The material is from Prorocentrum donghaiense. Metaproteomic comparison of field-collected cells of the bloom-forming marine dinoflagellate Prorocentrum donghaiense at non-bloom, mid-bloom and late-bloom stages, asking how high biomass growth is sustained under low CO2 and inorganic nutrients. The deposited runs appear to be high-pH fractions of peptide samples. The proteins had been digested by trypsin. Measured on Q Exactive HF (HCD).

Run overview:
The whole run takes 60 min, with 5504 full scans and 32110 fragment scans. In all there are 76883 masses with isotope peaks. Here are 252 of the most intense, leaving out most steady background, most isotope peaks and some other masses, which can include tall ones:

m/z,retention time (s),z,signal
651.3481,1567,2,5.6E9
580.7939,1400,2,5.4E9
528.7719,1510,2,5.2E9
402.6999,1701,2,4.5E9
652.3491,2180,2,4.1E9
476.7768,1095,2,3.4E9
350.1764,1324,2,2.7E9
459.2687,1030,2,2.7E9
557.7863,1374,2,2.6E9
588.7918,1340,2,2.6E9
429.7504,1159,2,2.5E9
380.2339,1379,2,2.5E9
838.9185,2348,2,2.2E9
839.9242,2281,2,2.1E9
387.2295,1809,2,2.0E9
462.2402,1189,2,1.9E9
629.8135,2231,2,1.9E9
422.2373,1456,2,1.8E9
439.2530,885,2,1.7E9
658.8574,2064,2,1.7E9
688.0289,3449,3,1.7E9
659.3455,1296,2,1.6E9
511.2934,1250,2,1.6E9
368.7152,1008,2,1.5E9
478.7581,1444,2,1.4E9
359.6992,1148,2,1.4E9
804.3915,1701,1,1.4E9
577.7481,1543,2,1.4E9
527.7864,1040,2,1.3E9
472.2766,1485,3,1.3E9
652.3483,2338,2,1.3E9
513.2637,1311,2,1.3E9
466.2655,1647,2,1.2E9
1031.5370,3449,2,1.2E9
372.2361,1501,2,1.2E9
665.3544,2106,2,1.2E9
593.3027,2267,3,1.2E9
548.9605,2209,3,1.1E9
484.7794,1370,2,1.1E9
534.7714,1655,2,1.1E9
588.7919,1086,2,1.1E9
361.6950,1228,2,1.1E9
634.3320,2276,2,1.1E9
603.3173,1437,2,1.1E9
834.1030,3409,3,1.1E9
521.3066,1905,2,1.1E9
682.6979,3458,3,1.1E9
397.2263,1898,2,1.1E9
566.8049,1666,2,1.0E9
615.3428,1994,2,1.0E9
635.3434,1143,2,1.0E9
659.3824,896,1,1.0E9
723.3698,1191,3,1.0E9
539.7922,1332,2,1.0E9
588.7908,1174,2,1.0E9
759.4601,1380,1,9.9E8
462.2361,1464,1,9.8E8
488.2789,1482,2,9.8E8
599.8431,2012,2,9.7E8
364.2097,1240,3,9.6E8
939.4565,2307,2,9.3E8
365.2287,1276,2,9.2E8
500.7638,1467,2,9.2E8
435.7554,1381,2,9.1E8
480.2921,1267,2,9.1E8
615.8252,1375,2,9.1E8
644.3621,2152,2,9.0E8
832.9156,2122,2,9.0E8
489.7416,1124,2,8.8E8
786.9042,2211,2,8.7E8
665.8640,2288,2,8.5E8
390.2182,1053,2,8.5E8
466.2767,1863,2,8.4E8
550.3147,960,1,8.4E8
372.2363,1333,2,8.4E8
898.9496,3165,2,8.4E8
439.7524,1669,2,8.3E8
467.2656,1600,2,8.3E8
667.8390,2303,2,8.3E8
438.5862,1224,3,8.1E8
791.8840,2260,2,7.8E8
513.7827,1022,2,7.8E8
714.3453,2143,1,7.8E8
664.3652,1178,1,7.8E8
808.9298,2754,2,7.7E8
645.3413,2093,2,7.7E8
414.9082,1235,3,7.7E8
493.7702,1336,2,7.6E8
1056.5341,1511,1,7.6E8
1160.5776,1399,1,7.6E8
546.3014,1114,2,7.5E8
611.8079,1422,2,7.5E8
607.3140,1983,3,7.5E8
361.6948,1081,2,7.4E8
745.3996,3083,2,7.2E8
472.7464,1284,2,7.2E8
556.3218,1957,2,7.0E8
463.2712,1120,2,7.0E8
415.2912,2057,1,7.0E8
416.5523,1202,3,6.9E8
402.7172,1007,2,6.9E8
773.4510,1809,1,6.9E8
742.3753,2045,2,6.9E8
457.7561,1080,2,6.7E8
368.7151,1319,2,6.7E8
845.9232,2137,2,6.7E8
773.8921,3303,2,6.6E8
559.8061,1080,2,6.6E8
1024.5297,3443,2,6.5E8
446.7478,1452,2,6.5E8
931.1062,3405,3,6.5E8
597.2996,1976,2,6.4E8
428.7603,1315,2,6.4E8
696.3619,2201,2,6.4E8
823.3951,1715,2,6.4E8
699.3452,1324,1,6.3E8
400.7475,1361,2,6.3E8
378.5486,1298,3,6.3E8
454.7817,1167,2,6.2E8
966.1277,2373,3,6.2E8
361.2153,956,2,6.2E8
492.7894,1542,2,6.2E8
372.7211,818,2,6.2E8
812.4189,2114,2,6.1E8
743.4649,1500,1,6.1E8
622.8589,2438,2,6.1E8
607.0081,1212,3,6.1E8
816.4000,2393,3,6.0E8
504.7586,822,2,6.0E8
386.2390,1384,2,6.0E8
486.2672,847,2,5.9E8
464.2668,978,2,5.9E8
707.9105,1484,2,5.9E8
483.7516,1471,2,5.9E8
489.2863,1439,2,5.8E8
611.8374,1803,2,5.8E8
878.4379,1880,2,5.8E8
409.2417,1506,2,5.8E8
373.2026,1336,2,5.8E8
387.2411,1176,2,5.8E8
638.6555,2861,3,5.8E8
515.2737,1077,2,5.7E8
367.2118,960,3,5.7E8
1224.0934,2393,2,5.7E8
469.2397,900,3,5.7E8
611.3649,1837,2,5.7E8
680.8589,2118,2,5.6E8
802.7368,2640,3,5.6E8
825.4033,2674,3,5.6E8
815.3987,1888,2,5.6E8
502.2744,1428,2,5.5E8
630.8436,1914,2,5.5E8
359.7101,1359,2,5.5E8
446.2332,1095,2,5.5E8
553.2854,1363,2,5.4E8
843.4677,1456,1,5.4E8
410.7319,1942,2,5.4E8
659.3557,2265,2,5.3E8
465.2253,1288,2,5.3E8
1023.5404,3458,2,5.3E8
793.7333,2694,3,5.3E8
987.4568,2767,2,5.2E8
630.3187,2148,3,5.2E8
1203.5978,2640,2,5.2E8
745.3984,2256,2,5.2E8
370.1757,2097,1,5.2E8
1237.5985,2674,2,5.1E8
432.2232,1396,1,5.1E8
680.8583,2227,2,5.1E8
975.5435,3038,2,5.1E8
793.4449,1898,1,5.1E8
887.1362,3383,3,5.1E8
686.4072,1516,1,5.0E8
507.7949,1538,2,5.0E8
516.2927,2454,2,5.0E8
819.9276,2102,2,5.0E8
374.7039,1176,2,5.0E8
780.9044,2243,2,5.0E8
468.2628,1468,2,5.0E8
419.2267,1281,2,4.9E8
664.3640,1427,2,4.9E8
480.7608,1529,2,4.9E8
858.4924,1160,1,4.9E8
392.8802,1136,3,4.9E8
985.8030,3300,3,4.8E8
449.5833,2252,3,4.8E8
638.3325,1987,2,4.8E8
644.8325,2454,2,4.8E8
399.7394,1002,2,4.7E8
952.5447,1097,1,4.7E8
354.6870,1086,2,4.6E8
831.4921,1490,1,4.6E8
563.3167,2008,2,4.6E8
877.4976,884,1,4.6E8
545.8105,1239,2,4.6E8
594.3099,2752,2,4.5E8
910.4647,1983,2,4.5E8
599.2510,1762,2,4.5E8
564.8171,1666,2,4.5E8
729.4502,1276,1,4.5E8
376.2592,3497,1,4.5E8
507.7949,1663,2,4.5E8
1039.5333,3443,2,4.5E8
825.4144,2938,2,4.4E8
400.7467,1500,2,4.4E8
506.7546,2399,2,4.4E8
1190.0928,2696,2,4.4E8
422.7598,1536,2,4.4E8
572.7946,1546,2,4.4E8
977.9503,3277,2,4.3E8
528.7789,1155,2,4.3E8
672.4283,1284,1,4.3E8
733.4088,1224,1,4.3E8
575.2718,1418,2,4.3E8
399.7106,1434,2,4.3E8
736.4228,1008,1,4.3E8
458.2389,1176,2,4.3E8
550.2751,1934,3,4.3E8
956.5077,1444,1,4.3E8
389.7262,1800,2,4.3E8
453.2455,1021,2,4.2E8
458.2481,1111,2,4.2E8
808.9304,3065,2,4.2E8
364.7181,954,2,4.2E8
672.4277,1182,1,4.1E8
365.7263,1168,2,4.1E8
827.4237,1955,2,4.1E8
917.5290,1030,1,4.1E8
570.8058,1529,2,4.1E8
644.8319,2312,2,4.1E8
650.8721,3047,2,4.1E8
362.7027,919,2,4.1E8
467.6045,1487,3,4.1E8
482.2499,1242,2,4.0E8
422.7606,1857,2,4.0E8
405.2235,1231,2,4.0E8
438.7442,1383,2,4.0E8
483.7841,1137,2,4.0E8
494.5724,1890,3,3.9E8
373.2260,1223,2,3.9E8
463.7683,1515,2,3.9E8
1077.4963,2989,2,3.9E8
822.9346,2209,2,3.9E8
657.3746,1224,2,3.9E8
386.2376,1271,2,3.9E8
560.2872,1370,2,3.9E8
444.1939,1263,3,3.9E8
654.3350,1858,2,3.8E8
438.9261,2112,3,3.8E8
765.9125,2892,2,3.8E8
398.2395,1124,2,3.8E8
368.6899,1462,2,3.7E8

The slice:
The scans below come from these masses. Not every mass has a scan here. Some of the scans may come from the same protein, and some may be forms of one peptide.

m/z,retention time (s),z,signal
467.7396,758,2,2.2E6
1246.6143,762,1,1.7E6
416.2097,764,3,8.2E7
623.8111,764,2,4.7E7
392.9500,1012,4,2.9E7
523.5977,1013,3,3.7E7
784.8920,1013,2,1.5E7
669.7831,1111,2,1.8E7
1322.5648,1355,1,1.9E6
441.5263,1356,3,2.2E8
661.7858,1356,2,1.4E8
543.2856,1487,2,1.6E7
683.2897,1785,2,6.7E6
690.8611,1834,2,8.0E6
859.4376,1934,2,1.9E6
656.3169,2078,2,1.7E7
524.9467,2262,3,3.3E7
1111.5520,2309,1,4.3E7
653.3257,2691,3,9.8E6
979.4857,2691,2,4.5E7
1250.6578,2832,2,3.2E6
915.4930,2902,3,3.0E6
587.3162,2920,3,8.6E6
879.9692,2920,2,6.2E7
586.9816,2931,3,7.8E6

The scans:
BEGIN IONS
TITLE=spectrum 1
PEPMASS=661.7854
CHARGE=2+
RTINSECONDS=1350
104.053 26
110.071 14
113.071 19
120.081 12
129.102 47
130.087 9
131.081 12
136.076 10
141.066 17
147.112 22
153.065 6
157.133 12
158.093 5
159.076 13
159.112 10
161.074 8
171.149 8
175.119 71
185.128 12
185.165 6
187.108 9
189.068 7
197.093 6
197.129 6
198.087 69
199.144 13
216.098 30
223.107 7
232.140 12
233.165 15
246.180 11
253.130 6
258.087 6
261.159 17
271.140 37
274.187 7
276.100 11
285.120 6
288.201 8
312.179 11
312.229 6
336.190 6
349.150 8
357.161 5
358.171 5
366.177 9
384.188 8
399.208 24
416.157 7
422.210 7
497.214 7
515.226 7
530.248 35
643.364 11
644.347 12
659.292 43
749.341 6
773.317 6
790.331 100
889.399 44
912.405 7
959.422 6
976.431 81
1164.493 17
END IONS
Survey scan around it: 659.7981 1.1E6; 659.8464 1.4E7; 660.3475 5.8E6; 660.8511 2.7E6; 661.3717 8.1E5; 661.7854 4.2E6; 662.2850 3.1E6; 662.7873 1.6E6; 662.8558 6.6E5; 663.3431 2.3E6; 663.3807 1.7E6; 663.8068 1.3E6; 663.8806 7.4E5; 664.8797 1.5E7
Fragment assignments: 175.119 -> y1, 312.179 -> y2, 399.208 -> y3, 530.248 -> y4, 659.292 -> y5, 790.331 -> y6, 889.399 -> y7, 976.431 -> y8, 1164.493 -> y10, 159.076 -> b2, 216.098 -> b3, 158.093 -> y1-NH3, 141.066 -> b2-H2O, 198.087 -> b3-H2O, 416.157 -> b5-H2O, 515.226 -> b6-H2O, 131.081 -> a2, 159.112 -> internal SV-CO, 161.074 -> internal GM-CO, 187.108 -> internal SV, 189.068 -> internal GM, 276.100 -> internal GMS, 104.053 -> imm. M, 110.071 -> imm. H
Candidate: GTGMSVMEMSHR
ID confidence: 99%

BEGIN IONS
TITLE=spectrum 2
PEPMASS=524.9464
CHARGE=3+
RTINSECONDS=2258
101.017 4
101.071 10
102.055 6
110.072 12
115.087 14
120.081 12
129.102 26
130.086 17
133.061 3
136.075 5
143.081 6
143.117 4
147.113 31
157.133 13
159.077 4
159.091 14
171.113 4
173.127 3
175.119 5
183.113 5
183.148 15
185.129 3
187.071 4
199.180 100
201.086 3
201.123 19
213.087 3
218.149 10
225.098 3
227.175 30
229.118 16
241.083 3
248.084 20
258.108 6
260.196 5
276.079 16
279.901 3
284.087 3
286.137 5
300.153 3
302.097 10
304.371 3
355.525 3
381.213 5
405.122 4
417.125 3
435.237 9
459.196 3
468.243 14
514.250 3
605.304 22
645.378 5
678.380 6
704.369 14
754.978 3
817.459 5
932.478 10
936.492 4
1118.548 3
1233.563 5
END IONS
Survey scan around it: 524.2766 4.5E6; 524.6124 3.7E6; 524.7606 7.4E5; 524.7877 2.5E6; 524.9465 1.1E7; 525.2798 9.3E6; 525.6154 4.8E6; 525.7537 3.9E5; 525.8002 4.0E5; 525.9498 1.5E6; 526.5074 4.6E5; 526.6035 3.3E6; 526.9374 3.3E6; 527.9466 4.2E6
Fragment assignments: 147.113 -> y1, 218.149 -> y2, 381.213 -> y3, 468.243 -> y4, 605.304 -> y5, 704.369 -> y6, 817.459 -> y7, 932.478 -> y8, 1118.548 -> y10, 1233.563 -> y11, 227.175 -> b2, 129.102 -> y1-H2O, 130.086 -> y1-NH3, 201.123 -> y2-NH3, 199.180 -> a2, 159.077 -> internal GE-CO, 187.071 -> internal GE, 225.098 -> internal HS, 229.118 -> internal LD, 284.087 -> internal DGE-H2O, 286.137 -> internal LDG, 302.097 -> internal DGE, 417.125 -> internal DGED, 459.196 -> internal HSYA, 102.055 -> imm. E, 110.072 -> imm. H, 136.075 -> imm. Y
Candidate: LLLDGEDLVHSYAK
ID confidence: 99%

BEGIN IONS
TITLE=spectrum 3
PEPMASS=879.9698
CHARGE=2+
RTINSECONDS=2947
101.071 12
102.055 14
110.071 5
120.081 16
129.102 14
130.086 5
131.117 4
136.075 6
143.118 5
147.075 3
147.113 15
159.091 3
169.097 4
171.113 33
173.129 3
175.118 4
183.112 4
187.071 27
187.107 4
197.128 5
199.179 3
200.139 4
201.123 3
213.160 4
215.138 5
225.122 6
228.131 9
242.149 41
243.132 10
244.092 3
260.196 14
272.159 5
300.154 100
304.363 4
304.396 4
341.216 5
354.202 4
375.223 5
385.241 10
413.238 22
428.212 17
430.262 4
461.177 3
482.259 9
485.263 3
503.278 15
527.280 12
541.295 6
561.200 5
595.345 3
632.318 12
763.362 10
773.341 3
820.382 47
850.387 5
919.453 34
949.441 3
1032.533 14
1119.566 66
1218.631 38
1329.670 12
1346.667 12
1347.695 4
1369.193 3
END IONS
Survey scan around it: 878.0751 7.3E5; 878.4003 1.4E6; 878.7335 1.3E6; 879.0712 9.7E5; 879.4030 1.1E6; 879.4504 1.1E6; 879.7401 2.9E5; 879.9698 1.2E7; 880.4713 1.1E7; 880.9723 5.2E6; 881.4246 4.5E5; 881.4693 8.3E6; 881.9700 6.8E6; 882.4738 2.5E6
Fragment assignments: 147.113 -> y1, 260.196 -> y2, 375.223 -> y3, 503.278 -> y4, 632.318 -> y5, 763.362 -> y6, 820.382 -> y7, 919.453 -> y8, 1032.533 -> y9, 1119.566 -> y10, 1218.631 -> y11, 171.113 -> b2, 300.154 -> b3, 413.238 -> b4, 541.295 -> b5, 129.102 -> y1-H2O, 130.086 -> y1-NH3, 485.263 -> y4-H2O, 1329.670 -> y12-NH3, 143.118 -> a2, 272.159 -> a3, 385.241 -> a4, 169.097 -> internal VS-H2O, 173.129 -> internal SI-CO, 183.112 -> internal SI-H2O, 187.071 -> internal GE, 187.107 -> internal VS, 200.139 -> internal QV-CO, 201.123 -> internal SI, 213.160 -> internal IV, 215.138 -> internal EL-CO, 225.122 -> internal EL-H2O, 228.131 -> internal QV, 242.149 -> internal LQ, 243.132 -> internal EL, 244.092 -> internal QD, 341.216 -> internal LQV, 428.212 -> internal GELQ, 101.071 -> imm. Q, 102.055 -> imm. E
Candidate: IGELQVSIVGMEQDLK
ID confidence: 99%

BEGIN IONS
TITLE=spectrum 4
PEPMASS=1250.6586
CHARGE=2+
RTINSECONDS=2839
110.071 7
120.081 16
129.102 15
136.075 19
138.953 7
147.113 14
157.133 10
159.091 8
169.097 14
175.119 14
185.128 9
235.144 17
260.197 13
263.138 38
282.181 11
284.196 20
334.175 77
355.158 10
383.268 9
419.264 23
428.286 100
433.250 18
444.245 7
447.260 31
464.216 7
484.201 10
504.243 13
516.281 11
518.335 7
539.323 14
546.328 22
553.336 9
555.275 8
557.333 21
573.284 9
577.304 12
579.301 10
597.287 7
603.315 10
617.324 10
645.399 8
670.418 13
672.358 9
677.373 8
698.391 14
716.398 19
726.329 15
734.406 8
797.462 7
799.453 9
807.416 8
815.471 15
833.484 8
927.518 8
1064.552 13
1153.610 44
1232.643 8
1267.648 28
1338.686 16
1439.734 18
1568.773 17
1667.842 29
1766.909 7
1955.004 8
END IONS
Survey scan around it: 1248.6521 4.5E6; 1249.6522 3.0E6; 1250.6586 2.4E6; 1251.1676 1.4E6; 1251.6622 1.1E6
Fragment assignments: 147.113 -> y1, 260.197 -> y2, 428.286 -> y4, 557.333 -> y5, 670.418 -> y6, 799.453 -> y7, 927.518 -> y8, 1153.610 -> y10, 1267.648 -> y11, 1338.686 -> y12, 1439.734 -> y13, 1568.773 -> y14, 1667.842 -> y15, 1766.909 -> y16, 1955.004 -> y18, 263.138 -> b2, 334.175 -> b3, 447.260 -> b4, 546.328 -> b5, 734.406 -> b7, 833.484 -> b8, 129.102 -> y1-H2O, 539.323 -> y5-H2O, 716.398 -> b7-H2O, 815.471 -> b8-H2O, 235.144 -> a2, 419.264 -> a4, 518.335 -> a5, 157.133 -> internal AI-CO, 169.097 -> internal PA, 185.128 -> internal AI, 282.181 -> internal PAI, 284.196 -> internal VAI, 355.158 -> internal PEQ, 484.201 -> internal PEQE, 597.287 -> internal PEQEI, 726.329 -> internal PEQEIE, 136.075 -> imm. Y
Candidate: YVAIVSTVVETANPEQEIEPAIK
ID confidence: 99%

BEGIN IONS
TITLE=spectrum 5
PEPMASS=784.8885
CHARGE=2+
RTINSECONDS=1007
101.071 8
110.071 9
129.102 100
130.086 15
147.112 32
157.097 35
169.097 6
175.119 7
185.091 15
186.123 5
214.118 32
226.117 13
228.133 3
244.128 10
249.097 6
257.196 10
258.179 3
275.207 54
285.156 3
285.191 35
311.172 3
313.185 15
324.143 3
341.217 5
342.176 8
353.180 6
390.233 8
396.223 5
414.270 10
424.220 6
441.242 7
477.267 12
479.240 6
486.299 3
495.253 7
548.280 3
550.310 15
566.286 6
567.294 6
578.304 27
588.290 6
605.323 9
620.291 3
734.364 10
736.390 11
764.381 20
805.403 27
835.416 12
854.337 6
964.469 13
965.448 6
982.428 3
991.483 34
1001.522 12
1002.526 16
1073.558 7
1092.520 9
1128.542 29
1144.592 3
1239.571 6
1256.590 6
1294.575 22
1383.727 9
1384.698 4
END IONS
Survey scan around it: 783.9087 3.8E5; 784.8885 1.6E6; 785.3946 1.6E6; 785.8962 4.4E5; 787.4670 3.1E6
Fragment assignments: 147.112 -> y1, 275.207 -> y2, 390.233 -> y3, 477.267 -> y4, 605.323 -> y5, 734.364 -> y6, 805.403 -> y7, 991.483 -> y8, 1128.542 -> y9, 1256.590 -> y10, 157.097 -> b2, 214.118 -> b3, 313.185 -> b4, 441.242 -> b5, 578.304 -> b6, 764.381 -> b7, 835.416 -> b8, 964.469 -> b9, 1092.520 -> b10, 1294.575 -> b12, 130.086 -> y1-NH3, 257.196 -> y2-H2O, 258.179 -> y2-NH3, 1239.571 -> y10-NH3, 620.291 -> y10-NH3^2, 424.220 -> b5-NH3, 129.102 -> a2, 186.123 -> a3, 285.191 -> a4, 550.310 -> a6, 736.390 -> a7, 228.133 -> internal VQ, 244.128 -> internal DK, 285.156 -> internal GVQ, 324.143 -> internal HW, 342.176 -> internal GGVQ, 101.071 -> imm. Q, 110.071 -> imm. H
Candidate: VGGVQHWAEQSDKK
ID confidence: 90%

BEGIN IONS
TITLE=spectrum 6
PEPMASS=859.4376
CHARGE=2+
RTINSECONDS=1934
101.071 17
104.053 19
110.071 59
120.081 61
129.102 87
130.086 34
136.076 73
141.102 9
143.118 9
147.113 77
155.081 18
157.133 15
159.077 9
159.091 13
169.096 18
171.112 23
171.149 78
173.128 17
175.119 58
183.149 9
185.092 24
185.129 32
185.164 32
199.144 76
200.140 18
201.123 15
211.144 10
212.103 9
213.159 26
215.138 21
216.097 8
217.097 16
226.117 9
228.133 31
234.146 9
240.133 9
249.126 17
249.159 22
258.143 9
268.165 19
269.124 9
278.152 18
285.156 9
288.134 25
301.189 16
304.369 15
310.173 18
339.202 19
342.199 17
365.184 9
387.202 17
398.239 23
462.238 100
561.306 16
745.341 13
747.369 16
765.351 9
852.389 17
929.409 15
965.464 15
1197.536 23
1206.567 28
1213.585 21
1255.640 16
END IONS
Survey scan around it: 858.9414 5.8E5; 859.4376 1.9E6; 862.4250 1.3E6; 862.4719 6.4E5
Fragment assignments: 147.113 -> y1, 365.184 -> y3, 462.238 -> y4, 561.306 -> y5, 747.369 -> y7, 1206.567 -> y11, 171.112 -> b2, 398.239 -> b4, 1255.640 -> b12, 129.102 -> y1-H2O, 130.086 -> y1-NH3, 301.189 -> y3-CH4SO, 143.118 -> a2, 268.165 -> internal VPA, 285.156 -> internal GLN, 104.053 -> imm. M
Candidate: LGLNITKDDGEVPAM[Oxidation]K at M+1
ID confidence: 70%
Alternatives: LGLNITKDDGEVP[Oxidation]AMK at M+1 (confidence 15%); something unlisted (confidence 15%)

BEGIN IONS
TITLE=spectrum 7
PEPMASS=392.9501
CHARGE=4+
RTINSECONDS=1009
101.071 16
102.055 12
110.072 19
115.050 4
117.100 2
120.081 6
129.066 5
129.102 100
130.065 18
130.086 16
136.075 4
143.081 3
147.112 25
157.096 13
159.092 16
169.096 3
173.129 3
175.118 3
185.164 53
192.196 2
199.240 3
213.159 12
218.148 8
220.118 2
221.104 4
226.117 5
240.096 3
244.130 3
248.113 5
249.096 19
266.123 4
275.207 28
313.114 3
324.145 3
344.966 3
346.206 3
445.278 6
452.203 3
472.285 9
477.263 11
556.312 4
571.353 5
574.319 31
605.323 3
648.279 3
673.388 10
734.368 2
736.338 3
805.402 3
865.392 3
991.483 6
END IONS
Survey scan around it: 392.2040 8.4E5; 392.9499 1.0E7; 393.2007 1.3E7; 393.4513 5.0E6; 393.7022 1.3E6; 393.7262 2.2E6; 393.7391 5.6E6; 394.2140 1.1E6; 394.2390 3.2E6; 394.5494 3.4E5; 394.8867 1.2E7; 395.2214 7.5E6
The same neutral mass as scan 5, at another charge and at about the same time. Shared peaks include scan 5's b2, y1, y2, y4, y5, y6, y7 and y8.
Fragment assignments: 147.112 -> y1, 275.207 -> y2, 477.263 -> y4, 605.323 -> y5, 734.368 -> y6, 805.402 -> y7, 991.483 -> y8, 157.096 -> b2, 130.086 -> y1-NH3, 129.102 -> a2, 115.050 -> internal GG, 244.130 -> internal DK, 266.123 -> internal QH, 324.145 -> internal HW, 452.203 -> internal QHW, 101.071 -> imm. Q, 102.055 -> imm. E, 110.072 -> imm. H, 159.092 -> imm. W
Candidate: VGGVQHWAEQSDKK
ID confidence: 99%

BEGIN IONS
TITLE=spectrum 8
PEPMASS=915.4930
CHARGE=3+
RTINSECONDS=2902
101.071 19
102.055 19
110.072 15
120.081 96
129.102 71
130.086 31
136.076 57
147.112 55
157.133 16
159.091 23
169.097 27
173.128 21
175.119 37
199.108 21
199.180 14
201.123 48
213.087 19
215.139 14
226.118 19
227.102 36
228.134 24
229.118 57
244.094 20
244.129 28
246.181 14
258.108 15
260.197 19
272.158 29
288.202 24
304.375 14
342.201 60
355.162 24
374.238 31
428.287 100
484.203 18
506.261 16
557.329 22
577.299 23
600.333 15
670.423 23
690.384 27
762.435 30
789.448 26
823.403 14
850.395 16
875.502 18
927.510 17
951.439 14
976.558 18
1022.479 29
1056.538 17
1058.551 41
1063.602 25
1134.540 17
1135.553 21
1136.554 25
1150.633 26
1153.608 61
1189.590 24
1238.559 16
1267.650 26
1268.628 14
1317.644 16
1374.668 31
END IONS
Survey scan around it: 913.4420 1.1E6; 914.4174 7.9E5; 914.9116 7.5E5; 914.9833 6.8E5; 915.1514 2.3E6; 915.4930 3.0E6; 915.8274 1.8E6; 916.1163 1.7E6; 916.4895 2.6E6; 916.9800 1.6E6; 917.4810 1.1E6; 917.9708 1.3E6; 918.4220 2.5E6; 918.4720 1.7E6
Fragment assignments: 147.112 -> y1, 260.197 -> y2, 428.287 -> y4, 557.329 -> y5, 927.510 -> y8, 1153.608 -> y10, 1267.650 -> y11, 244.129 -> b2, 506.261 -> b4, 577.299 -> b5, 690.384 -> b6, 789.448 -> b7, 129.102 -> y1-H2O, 130.086 -> y1-NH3, 226.118 -> b2-H2O, 227.102 -> b2-NH3, 355.162 -> internal PEQ, 484.203 -> internal PEQE, 101.071 -> imm. Q, 102.055 -> imm. E, 136.076 -> imm. Y
Candidate: DKYVAIVSTVVETANPEQEIEPAIK at M+1
ID confidence: 90%

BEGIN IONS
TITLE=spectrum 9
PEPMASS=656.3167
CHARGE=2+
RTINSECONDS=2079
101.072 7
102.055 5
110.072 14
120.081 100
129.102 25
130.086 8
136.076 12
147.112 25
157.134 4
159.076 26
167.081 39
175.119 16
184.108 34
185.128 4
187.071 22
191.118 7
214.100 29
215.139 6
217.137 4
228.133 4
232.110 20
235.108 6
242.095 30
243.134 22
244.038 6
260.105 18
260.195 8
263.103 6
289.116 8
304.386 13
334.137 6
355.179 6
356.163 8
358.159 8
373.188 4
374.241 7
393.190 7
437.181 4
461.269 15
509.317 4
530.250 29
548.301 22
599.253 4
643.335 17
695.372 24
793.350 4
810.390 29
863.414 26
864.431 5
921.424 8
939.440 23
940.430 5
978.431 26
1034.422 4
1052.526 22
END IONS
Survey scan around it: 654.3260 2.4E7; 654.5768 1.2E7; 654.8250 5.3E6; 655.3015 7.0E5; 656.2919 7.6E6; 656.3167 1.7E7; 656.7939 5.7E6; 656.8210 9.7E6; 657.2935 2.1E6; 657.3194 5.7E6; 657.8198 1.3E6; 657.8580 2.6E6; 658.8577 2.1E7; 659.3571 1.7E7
Fragment assignments: 147.112 -> y1, 260.195 -> y2, 374.241 -> y3, 461.269 -> y4, 548.301 -> y5, 695.372 -> y6, 810.390 -> y7, 939.440 -> y8, 1052.526 -> y9, 260.105 -> b2, 373.188 -> b3, 129.102 -> y1-H2O, 130.086 -> y1-NH3, 921.424 -> y8-H2O, 242.095 -> b2-H2O, 355.179 -> b3-H2O, 356.163 -> b3-NH3, 599.253 -> b5-H2O, 1034.422 -> b9-H2O, 101.072 -> a1, 232.110 -> a2, 215.139 -> internal LE-CO, 228.133 -> internal NL, 235.108 -> internal FS, 243.134 -> internal LE, 263.103 -> internal DF, 358.159 -> internal LED, 102.055 -> imm. E, 120.081 -> imm. F
Candidate: QMLEDFSSNLK
ID confidence: 99%

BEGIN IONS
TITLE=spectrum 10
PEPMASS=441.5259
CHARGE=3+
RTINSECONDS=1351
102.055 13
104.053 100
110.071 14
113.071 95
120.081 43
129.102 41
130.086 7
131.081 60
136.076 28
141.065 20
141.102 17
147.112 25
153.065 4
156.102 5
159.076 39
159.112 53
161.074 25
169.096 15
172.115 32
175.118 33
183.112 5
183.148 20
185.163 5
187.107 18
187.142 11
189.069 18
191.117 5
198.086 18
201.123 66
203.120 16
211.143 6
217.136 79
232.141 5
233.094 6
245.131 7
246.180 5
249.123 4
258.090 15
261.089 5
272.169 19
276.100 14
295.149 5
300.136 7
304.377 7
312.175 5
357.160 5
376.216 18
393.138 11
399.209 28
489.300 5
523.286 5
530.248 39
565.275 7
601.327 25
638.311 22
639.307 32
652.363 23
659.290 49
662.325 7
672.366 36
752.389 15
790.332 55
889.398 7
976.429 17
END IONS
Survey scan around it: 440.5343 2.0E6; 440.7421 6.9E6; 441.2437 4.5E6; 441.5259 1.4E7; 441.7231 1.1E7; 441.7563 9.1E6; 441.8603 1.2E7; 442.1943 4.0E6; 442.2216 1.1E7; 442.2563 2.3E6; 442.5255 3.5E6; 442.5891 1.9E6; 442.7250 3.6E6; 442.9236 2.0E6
Same neutral mass as scan 1, at another charge and at about the same time. Recurring here: that scan's y1, y2, y3, y4, y5, y6, y7 and y8.
Fragment assignments: 175.118 -> y1, 312.175 -> y2, 399.209 -> y3, 530.248 -> y4, 659.290 -> y5, 790.332 -> y6, 889.398 -> y7, 976.429 -> y8, 159.076 -> b2, 295.149 -> y2-NH3, 141.065 -> b2-H2O, 198.086 -> b3-H2O, 131.081 -> a2, 258.090 -> internal GMS-H2O, 276.100 -> internal GMS, 102.055 -> imm. E, 104.053 -> imm. M, 110.071 -> imm. H
Candidate: GTGMSVMEMSHR
ID confidence: 99%

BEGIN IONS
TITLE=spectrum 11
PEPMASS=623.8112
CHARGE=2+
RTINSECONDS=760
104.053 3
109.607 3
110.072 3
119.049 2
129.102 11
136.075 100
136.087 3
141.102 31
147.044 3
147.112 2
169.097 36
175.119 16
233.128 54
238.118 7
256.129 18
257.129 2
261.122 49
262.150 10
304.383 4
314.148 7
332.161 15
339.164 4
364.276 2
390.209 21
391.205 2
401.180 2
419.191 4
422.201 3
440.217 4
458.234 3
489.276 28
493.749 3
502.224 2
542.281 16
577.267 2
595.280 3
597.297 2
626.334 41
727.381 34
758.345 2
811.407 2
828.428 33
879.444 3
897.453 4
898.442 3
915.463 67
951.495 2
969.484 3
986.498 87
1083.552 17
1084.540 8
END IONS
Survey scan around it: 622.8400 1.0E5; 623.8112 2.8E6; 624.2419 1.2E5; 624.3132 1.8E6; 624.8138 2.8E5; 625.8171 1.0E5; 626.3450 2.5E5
Fragment assignments: 175.119 -> y1, 262.150 -> y2, 390.209 -> y3, 489.276 -> y4, 626.334 -> y5, 727.381 -> y6, 828.428 -> y7, 915.463 -> y8, 458.234 -> y8^2, 986.498 -> y9, 493.749 -> y9^2, 1083.552 -> y10, 542.281 -> y10^2, 261.122 -> b2, 332.161 -> b3, 419.191 -> b4, 758.345 -> b7, 811.407 -> y7-NH3, 897.453 -> y8-H2O, 898.442 -> y8-NH3, 314.148 -> b3-H2O, 401.180 -> b4-H2O, 502.224 -> b5-H2O, 233.128 -> a2, 141.102 -> internal PA-CO, 169.097 -> internal PA, 238.118 -> internal PAS-H2O, 256.129 -> internal PAS, 595.280 -> internal PASTTH, 110.072 -> imm. H, 136.075 -> imm. Y
Candidate: YPASTTHVQSR
ID confidence: 99%

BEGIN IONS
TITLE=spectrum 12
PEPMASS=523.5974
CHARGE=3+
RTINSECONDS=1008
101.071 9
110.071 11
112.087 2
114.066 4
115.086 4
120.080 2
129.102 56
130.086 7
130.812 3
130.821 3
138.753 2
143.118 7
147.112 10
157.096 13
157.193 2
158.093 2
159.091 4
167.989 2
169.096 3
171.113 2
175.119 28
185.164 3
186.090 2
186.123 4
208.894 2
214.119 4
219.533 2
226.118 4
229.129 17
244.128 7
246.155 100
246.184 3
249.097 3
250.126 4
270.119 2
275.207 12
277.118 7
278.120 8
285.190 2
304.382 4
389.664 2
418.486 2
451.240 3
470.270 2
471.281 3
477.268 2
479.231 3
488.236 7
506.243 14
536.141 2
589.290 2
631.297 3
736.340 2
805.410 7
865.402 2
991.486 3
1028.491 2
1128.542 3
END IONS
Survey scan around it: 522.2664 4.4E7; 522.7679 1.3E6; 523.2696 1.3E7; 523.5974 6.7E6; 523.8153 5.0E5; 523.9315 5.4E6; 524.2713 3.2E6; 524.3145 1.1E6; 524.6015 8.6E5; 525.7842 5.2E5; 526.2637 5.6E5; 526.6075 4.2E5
Same neutral mass as scan 7, in a different charge state and at about the same time. Recurring here: scan 7's b2, y1, y2, y4, y7 and y8.
Fragment assignments: 147.112 -> y1, 275.207 -> y2, 477.268 -> y4, 805.410 -> y7, 991.486 -> y8, 1128.542 -> y9, 157.096 -> b2, 214.119 -> b3, 130.086 -> y1-NH3, 129.102 -> a2, 186.123 -> a3, 101.071 -> imm. Q, 110.071 -> imm. H, 159.091 -> imm. W
Candidate: VGGVQHWAEQSDKK
ID confidence: 99%

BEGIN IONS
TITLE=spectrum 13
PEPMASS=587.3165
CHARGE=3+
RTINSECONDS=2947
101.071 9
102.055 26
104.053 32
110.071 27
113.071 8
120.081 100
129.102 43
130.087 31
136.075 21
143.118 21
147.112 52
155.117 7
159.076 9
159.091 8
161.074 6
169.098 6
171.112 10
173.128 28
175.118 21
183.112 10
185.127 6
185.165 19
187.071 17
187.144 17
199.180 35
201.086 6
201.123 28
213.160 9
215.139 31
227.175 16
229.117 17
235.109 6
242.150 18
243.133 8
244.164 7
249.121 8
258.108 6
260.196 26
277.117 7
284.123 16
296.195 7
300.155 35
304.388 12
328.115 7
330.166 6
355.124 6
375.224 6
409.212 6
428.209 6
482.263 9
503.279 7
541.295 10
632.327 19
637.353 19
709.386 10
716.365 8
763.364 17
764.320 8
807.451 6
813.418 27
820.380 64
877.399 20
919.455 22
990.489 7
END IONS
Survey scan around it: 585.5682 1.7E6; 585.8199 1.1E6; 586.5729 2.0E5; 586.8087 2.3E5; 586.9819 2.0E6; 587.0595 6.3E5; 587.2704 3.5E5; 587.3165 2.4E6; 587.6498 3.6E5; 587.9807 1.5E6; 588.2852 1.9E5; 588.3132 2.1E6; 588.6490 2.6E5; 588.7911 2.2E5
Fragment assignments: 147.112 -> y1, 260.196 -> y2, 375.224 -> y3, 503.279 -> y4, 632.327 -> y5, 763.364 -> y6, 820.380 -> y7, 919.455 -> y8, 171.112 -> b2, 300.155 -> b3, 541.295 -> b5, 129.102 -> y1-H2O, 130.087 -> y1-NH3, 709.386 -> b7-H2O, 143.118 -> a2, 428.209 -> internal GELQ, 101.071 -> imm. Q, 102.055 -> imm. E, 104.053 -> imm. M
Candidate: IGELQVSIVGMEQDLK at M+1
ID confidence: 99%

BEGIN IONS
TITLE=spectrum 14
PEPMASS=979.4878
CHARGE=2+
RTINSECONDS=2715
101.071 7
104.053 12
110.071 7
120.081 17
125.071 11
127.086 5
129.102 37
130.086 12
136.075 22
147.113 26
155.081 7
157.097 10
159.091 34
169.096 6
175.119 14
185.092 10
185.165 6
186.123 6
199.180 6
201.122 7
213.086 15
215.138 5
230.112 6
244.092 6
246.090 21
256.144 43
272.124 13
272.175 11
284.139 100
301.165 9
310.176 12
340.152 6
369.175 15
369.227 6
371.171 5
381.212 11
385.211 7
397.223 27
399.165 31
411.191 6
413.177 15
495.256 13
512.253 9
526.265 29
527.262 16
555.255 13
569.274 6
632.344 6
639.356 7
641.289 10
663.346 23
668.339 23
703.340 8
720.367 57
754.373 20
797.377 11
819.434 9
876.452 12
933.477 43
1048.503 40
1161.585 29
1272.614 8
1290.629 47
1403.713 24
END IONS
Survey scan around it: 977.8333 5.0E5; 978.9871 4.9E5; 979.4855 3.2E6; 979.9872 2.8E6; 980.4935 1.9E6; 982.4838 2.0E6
Fragment assignments: 147.113 -> y1, 310.176 -> y2, 381.212 -> y3, 495.256 -> y4, 663.346 -> y6, 720.367 -> y7, 819.434 -> y8, 876.452 -> y9, 933.477 -> y10, 1048.503 -> y11, 1161.585 -> y12, 1290.629 -> y13, 1403.713 -> y14, 157.097 -> b2, 272.124 -> b3, 369.175 -> b4, 555.255 -> b5, 668.339 -> b6, 797.377 -> b7, 130.086 -> y1-NH3, 703.340 -> y7-NH3, 1272.614 -> y13-H2O, 129.102 -> a2, 527.262 -> a5, 127.086 -> internal GP-CO, 155.081 -> internal GP, 169.096 -> internal PA, 185.092 -> internal DP-CO, 213.086 -> internal DP, 256.144 -> internal PW-CO, 284.139 -> internal PW, 397.223 -> internal PWI, 399.165 -> internal DPW, 526.265 -> internal PWIE, 754.373 -> internal PWIEID, 136.075 -> imm. Y, 159.091 -> imm. W
Candidate: GVDPWIEIDGGVGPANAYK
ID confidence: 99%

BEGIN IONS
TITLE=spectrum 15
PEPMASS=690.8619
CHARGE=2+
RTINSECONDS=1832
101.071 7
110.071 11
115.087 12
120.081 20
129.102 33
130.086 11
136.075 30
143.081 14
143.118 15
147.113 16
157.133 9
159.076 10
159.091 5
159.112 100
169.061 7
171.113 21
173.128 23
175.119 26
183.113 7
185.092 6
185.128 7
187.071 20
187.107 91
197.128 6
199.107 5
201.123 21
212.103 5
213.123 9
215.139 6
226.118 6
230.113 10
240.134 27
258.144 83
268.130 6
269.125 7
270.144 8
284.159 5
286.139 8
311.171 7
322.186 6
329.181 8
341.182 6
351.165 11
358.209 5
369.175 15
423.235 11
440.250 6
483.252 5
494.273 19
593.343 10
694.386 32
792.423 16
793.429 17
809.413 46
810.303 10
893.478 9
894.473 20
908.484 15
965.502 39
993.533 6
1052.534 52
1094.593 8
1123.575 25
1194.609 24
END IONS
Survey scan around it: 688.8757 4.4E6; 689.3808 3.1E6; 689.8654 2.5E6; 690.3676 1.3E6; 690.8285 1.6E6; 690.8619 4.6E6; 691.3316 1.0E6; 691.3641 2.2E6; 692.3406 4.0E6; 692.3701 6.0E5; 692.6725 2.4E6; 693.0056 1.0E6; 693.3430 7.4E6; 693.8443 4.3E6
Fragment assignments: 175.119 -> y1, 322.186 -> y2, 423.235 -> y3, 494.273 -> y4, 593.343 -> y5, 694.386 -> y6, 809.413 -> y7, 908.484 -> y8, 965.502 -> y9, 483.252 -> y9^2, 1052.534 -> y10, 1123.575 -> y11, 1194.609 -> y12, 187.107 -> b2, 258.144 -> b3, 329.181 -> b4, 240.134 -> b3-H2O, 311.171 -> b4-H2O, 159.112 -> a2, 115.087 -> internal AA-CO, 143.081 -> internal AA, 143.118 -> internal VA-CO, 159.076 -> internal AS, 171.113 -> internal VA, 173.128 -> internal TV-CO, 183.113 -> internal TV-H2O, 201.123 -> internal TV, 212.103 -> internal AAS-H2O, 230.113 -> internal AAS, 120.081 -> imm. F
Candidate: SVAASGVDTVATFR
ID confidence: 99%

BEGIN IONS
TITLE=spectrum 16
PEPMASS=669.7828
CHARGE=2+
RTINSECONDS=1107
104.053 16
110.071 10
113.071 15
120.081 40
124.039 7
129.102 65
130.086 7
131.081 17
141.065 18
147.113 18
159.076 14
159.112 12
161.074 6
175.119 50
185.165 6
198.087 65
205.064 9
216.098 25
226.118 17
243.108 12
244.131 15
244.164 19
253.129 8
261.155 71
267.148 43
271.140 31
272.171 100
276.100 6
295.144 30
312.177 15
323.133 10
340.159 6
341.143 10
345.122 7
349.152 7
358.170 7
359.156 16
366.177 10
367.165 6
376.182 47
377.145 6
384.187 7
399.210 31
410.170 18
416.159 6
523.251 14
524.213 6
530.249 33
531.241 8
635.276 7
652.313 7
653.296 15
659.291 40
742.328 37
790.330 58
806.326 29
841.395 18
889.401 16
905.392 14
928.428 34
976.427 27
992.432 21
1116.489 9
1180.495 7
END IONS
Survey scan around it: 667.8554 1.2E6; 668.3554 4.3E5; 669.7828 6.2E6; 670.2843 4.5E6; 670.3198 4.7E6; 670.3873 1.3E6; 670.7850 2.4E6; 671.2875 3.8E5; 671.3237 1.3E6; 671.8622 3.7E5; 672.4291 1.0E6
Compared with scan 1, the neutral mass is about 15.99 Da heavier. The peaks in common include that scan's b2, b3, y1, y2, y3, y4 and y5. Shifted by that mass: scan 1's y6 to 806.326, y7 to 905.392, y8 to 992.432, y10 to 1180.495.
Fragment assignments: 175.119 -> y1, 312.177 -> y2, 399.210 -> y3, 530.249 -> y4, 659.291 -> y5, 806.326 -> y6, 905.392 -> y7, 992.432 -> y8, 1180.495 -> y10, 159.076 -> b2, 216.098 -> b3, 742.328 -> y6-CH4SO, 841.395 -> y7-CH4SO, 928.428 -> y8-CH4SO, 1116.489 -> y10-CH4SO, 141.065 -> b2-H2O, 198.087 -> b3-H2O, 416.159 -> b5-H2O, 131.081 -> a2, 276.100 -> internal GMS, 104.053 -> imm. M, 110.071 -> imm. H
Candidate: GTGMSVM[Oxidation]EMSHR
ID confidence: 75%
Alternatives: GTGM[Oxidation]SVMEMSHR (confidence 25%)

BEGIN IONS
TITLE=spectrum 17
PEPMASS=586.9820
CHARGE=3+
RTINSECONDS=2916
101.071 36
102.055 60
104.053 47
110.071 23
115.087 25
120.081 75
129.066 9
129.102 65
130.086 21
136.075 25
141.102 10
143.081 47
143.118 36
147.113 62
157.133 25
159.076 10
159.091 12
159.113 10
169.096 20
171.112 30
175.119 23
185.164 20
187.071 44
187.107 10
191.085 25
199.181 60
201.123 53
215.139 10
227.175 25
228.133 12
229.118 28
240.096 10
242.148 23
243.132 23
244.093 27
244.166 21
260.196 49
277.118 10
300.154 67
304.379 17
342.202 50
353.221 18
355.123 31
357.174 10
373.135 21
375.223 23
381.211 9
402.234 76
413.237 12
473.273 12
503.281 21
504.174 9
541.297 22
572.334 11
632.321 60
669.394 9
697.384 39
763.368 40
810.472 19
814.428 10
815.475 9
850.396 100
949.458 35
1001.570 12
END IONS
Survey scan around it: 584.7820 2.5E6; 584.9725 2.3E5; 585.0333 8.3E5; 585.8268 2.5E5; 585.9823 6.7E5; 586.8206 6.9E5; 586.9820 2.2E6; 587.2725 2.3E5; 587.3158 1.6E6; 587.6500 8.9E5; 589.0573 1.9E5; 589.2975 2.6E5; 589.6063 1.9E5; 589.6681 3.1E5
The same neutral mass as scan 3, in a different charge state. Shared peaks include scan 3's b4, b5, y1, y2, y3, y4, y5 and y6.
Fragment assignments: 147.113 -> y1, 260.196 -> y2, 375.223 -> y3, 503.281 -> y4, 632.321 -> y5, 763.368 -> y6, 171.112 -> b2, 300.154 -> b3, 413.237 -> b4, 541.297 -> b5, 129.102 -> y1-H2O, 130.086 -> y1-NH3, 814.428 -> y15-H2O^2, 143.118 -> a2, 355.123 -> internal EQD-H2O, 357.174 -> internal QDL, 373.135 -> internal EQD, 504.174 -> internal MEQD, 101.071 -> imm. Q, 102.055 -> imm. E, 104.053 -> imm. M
Candidate: IGELQVSIVGMEQDLK
ID confidence: 99%

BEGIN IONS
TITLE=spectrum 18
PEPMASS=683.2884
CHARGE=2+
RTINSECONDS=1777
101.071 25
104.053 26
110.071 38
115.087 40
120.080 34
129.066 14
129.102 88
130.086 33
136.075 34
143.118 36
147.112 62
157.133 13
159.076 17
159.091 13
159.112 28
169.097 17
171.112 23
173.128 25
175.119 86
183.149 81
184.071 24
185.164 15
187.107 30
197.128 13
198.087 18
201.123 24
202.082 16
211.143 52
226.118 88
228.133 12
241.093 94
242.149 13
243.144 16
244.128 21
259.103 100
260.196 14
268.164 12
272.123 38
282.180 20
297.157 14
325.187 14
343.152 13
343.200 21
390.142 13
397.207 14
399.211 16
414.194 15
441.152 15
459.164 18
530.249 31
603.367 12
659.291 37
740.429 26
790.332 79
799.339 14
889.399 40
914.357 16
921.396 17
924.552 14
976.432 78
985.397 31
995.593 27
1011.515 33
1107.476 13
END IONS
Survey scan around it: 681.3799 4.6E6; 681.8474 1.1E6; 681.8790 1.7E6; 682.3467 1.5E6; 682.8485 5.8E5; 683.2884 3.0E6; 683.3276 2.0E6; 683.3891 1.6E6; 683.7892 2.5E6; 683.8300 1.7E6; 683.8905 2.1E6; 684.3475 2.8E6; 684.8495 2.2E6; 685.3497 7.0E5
Compared with scan 1, this peptide measures about 43.01 Da heavier. Shared peaks include that scan's y1, y3, y4, y5, y6, y7 and y8. Moved by the same mass: scan 1's b2 to 202.082, b3 to 259.103.
Fragment assignments: 175.119 -> y1, 399.211 -> y3, 530.249 -> y4, 659.291 -> y5, 790.332 -> y6, 889.399 -> y7, 976.432 -> y8, 1107.476 -> y9, 202.082 -> b2, 259.103 -> b3, 390.142 -> b4, 184.071 -> b2-H2O, 241.093 -> b3-H2O, 459.164 -> b5-H2O, 104.053 -> imm. M, 110.071 -> imm. H
Candidate: [Carbamyl]-GTGMSVMEMSHR
ID confidence: 85%
Alternatives: something unlisted (confidence 15%)

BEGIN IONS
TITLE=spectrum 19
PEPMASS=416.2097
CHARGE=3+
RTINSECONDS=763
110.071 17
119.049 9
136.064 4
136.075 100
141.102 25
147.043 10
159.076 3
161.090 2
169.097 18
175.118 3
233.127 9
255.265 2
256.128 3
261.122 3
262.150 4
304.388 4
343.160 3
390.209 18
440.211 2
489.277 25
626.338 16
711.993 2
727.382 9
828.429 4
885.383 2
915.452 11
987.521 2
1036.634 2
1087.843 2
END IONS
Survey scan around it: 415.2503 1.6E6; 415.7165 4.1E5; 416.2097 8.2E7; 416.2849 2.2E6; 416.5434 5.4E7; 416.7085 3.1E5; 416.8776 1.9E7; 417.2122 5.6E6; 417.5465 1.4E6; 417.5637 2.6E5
Same neutral mass as scan 11, at another charge and at about the same time. The peaks in common include that scan's y1, y2, y3, y4, y5, y6, y7 and y8.
Fragment assignments: 175.118 -> y1, 262.150 -> y2, 390.209 -> y3, 489.277 -> y4, 626.338 -> y5, 727.382 -> y6, 828.429 -> y7, 915.452 -> y8, 261.122 -> b2, 233.127 -> a2, 141.102 -> internal PA-CO, 159.076 -> internal AS, 169.097 -> internal PA, 256.128 -> internal PAS, 110.071 -> imm. H, 136.075 -> imm. Y
Candidate: YPASTTHVQSR
ID confidence: 99%

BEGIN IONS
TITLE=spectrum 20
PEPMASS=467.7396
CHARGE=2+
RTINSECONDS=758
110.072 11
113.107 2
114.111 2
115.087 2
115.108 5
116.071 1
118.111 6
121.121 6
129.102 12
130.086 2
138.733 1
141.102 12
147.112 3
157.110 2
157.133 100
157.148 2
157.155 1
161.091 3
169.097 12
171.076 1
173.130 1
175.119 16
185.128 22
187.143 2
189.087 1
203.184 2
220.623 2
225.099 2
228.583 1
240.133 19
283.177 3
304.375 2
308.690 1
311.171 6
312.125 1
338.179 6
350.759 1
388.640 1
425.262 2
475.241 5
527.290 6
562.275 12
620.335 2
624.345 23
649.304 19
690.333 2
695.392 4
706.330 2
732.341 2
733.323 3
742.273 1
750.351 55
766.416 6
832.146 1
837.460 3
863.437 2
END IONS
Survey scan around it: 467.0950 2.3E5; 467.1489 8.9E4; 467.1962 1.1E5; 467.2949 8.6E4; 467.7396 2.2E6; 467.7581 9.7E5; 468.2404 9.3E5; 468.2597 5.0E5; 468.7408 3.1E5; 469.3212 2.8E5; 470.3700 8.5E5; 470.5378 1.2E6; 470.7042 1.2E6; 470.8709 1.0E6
Fragment assignments: 175.119 -> y1, 338.179 -> y2, 475.241 -> y3, 562.275 -> y4, 649.304 -> y5, 750.351 -> y6, 863.437 -> y7, 185.128 -> b2, 732.341 -> y6-H2O, 733.323 -> y6-NH3, 157.133 -> a2, 161.091 -> internal TS-CO, 171.076 -> internal TS-H2O, 189.087 -> internal TS, 225.099 -> internal SH, 110.072 -> imm. H
Candidate: AITSSHYR
ID confidence: 99%

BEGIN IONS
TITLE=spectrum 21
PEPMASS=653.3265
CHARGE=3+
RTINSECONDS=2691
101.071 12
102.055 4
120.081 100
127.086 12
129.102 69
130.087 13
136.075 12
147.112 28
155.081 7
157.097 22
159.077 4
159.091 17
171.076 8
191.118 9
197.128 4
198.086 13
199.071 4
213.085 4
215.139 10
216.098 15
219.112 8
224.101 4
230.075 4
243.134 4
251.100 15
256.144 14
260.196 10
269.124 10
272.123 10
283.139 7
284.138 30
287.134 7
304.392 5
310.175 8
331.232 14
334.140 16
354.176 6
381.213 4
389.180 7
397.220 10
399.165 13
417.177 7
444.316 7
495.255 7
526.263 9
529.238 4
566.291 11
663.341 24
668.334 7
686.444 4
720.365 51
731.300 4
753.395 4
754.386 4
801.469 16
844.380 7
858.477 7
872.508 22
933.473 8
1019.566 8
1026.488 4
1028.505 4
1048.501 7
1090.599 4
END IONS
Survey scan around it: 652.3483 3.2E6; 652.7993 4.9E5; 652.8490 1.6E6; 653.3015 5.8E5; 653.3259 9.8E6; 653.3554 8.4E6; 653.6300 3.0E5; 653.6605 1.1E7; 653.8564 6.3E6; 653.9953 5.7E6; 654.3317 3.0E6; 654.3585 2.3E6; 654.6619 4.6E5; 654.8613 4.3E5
Same neutral mass as scan 14, at another charge and at about the same time. The peaks in common include scan 14's y1, y2, y3, y4, y6, y7, y10 and y11.
Fragment assignments: 147.112 -> y1, 310.175 -> y2, 381.213 -> y3, 495.255 -> y4, 566.291 -> y5, 663.341 -> y6, 720.365 -> y7, 933.473 -> y10, 1048.501 -> y11, 157.097 -> b2, 272.123 -> b3, 668.334 -> b6, 130.087 -> y1-NH3, 129.102 -> a2, 230.075 -> internal DGG, 283.139 -> internal PAN, 354.176 -> internal PANA, 397.220 -> internal PWI, 399.165 -> internal DPW, 526.263 -> internal PWIE, 102.055 -> imm. E, 136.075 -> imm. Y, 159.091 -> imm. W
Candidate: GVDPWIEIDGGVGPANAYK
ID confidence: 99%

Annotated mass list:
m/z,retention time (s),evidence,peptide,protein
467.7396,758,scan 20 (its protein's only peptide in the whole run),AITSSHYR,Uncharacterized protein (A0ABN9PCI0) (rests on one peptide)
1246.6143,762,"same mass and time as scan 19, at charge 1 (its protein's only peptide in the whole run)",YPASTTHVQSR,EB domain-containing protein (A0ABN9ULX1) (rests on one peptide)
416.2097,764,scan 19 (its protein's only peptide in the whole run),YPASTTHVQSR,EB domain-containing protein (A0ABN9ULX1) (rests on one peptide)
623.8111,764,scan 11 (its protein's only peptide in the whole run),YPASTTHVQSR,EB domain-containing protein (A0ABN9ULX1) (rests on one peptide)
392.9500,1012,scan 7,VGGVQHWAEQSDKK,phosphoserine transaminase (A0ABN9XR52)
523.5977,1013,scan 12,VGGVQHWAEQSDKK,phosphoserine transaminase (A0ABN9XR52)
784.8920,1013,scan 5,VGGVQHWAEQSDKK,phosphoserine transaminase (A0ABN9XR52)
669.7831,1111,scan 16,GTGMSVM[Oxidation]EMSHR (site uncertain),phosphoserine transaminase (A0ABN9XR52)
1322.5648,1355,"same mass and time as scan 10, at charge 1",GTGMSVMEMSHR,phosphoserine transaminase (A0ABN9XR52)
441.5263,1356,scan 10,GTGMSVMEMSHR,phosphoserine transaminase (A0ABN9XR52)
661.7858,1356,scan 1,GTGMSVMEMSHR,phosphoserine transaminase (A0ABN9XR52)
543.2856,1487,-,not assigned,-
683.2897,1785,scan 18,[Carbamyl]-GTGMSVMEMSHR,phosphoserine transaminase (A0ABN9XR52)
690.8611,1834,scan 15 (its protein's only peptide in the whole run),SVAASGVDTVATFR,Uncharacterized protein (A0ABN9VS19) (rests on one peptide)
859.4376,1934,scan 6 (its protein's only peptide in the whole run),LGLNITKDDGEVPAM[Oxidation]K at M+1 (site uncertain),Intraflagellar transport protein 52 homolog (A0ABN9R2Y6) (rests on one peptide)
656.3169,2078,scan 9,QMLEDFSSNLK,Uncharacterized protein (A0ABN9VG44)
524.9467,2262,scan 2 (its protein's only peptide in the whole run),LLLDGEDLVHSYAK,Phospholipase B-like (A0ABN9R7X3) (rests on one peptide)
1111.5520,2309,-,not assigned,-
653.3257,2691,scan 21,GVDPWIEIDGGVGPANAYK,ribulose-phosphate 3-epimerase (A0ABN9PRF4)
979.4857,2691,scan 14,GVDPWIEIDGGVGPANAYK,ribulose-phosphate 3-epimerase (A0ABN9PRF4)
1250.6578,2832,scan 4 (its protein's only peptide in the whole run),YVAIVSTVVETANPEQEIEPAIK,Rab GDP dissociation inhibitor (A0ABN9XLT7) (rests on one peptide)
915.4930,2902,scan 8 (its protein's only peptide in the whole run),DKYVAIVSTVVETANPEQEIEPAIK at M+1,Rab GDP dissociation inhibitor (A0ABN9XLT7) (rests on one peptide)
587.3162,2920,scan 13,IGELQVSIVGMEQDLK at M+1,Uncharacterized protein (A0ABN9VG44)
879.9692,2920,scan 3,IGELQVSIVGMEQDLK,Uncharacterized protein (A0ABN9VG44)
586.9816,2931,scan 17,IGELQVSIVGMEQDLK,Uncharacterized protein (A0ABN9VG44)

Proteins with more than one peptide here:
- Scans 1, 5, 7, 10, 12, 16 and 18: 2 peptides of phosphoserine transaminase (PCOR1329_LOCUS79045, A0ABN9XR52, Prorocentrum cordatum). These scans cover residues 33-44 and 261-274 of its 368 residues.
- Scans 3, 9, 13 and 17: 2 peptides of Uncharacterized protein (PCOR1329_LOCUS56986, A0ABN9VG44, Prorocentrum cordatum). These scans cover residues 211-221 and 259-274 of its 526 residues.
- Scans 4 and 8: 2 peptides of Rab GDP dissociation inhibitor (PCOR1329_LOCUS76964, A0ABN9XLT7, Prorocentrum cordatum). These scans cover residues 187-211 of its 281 residues.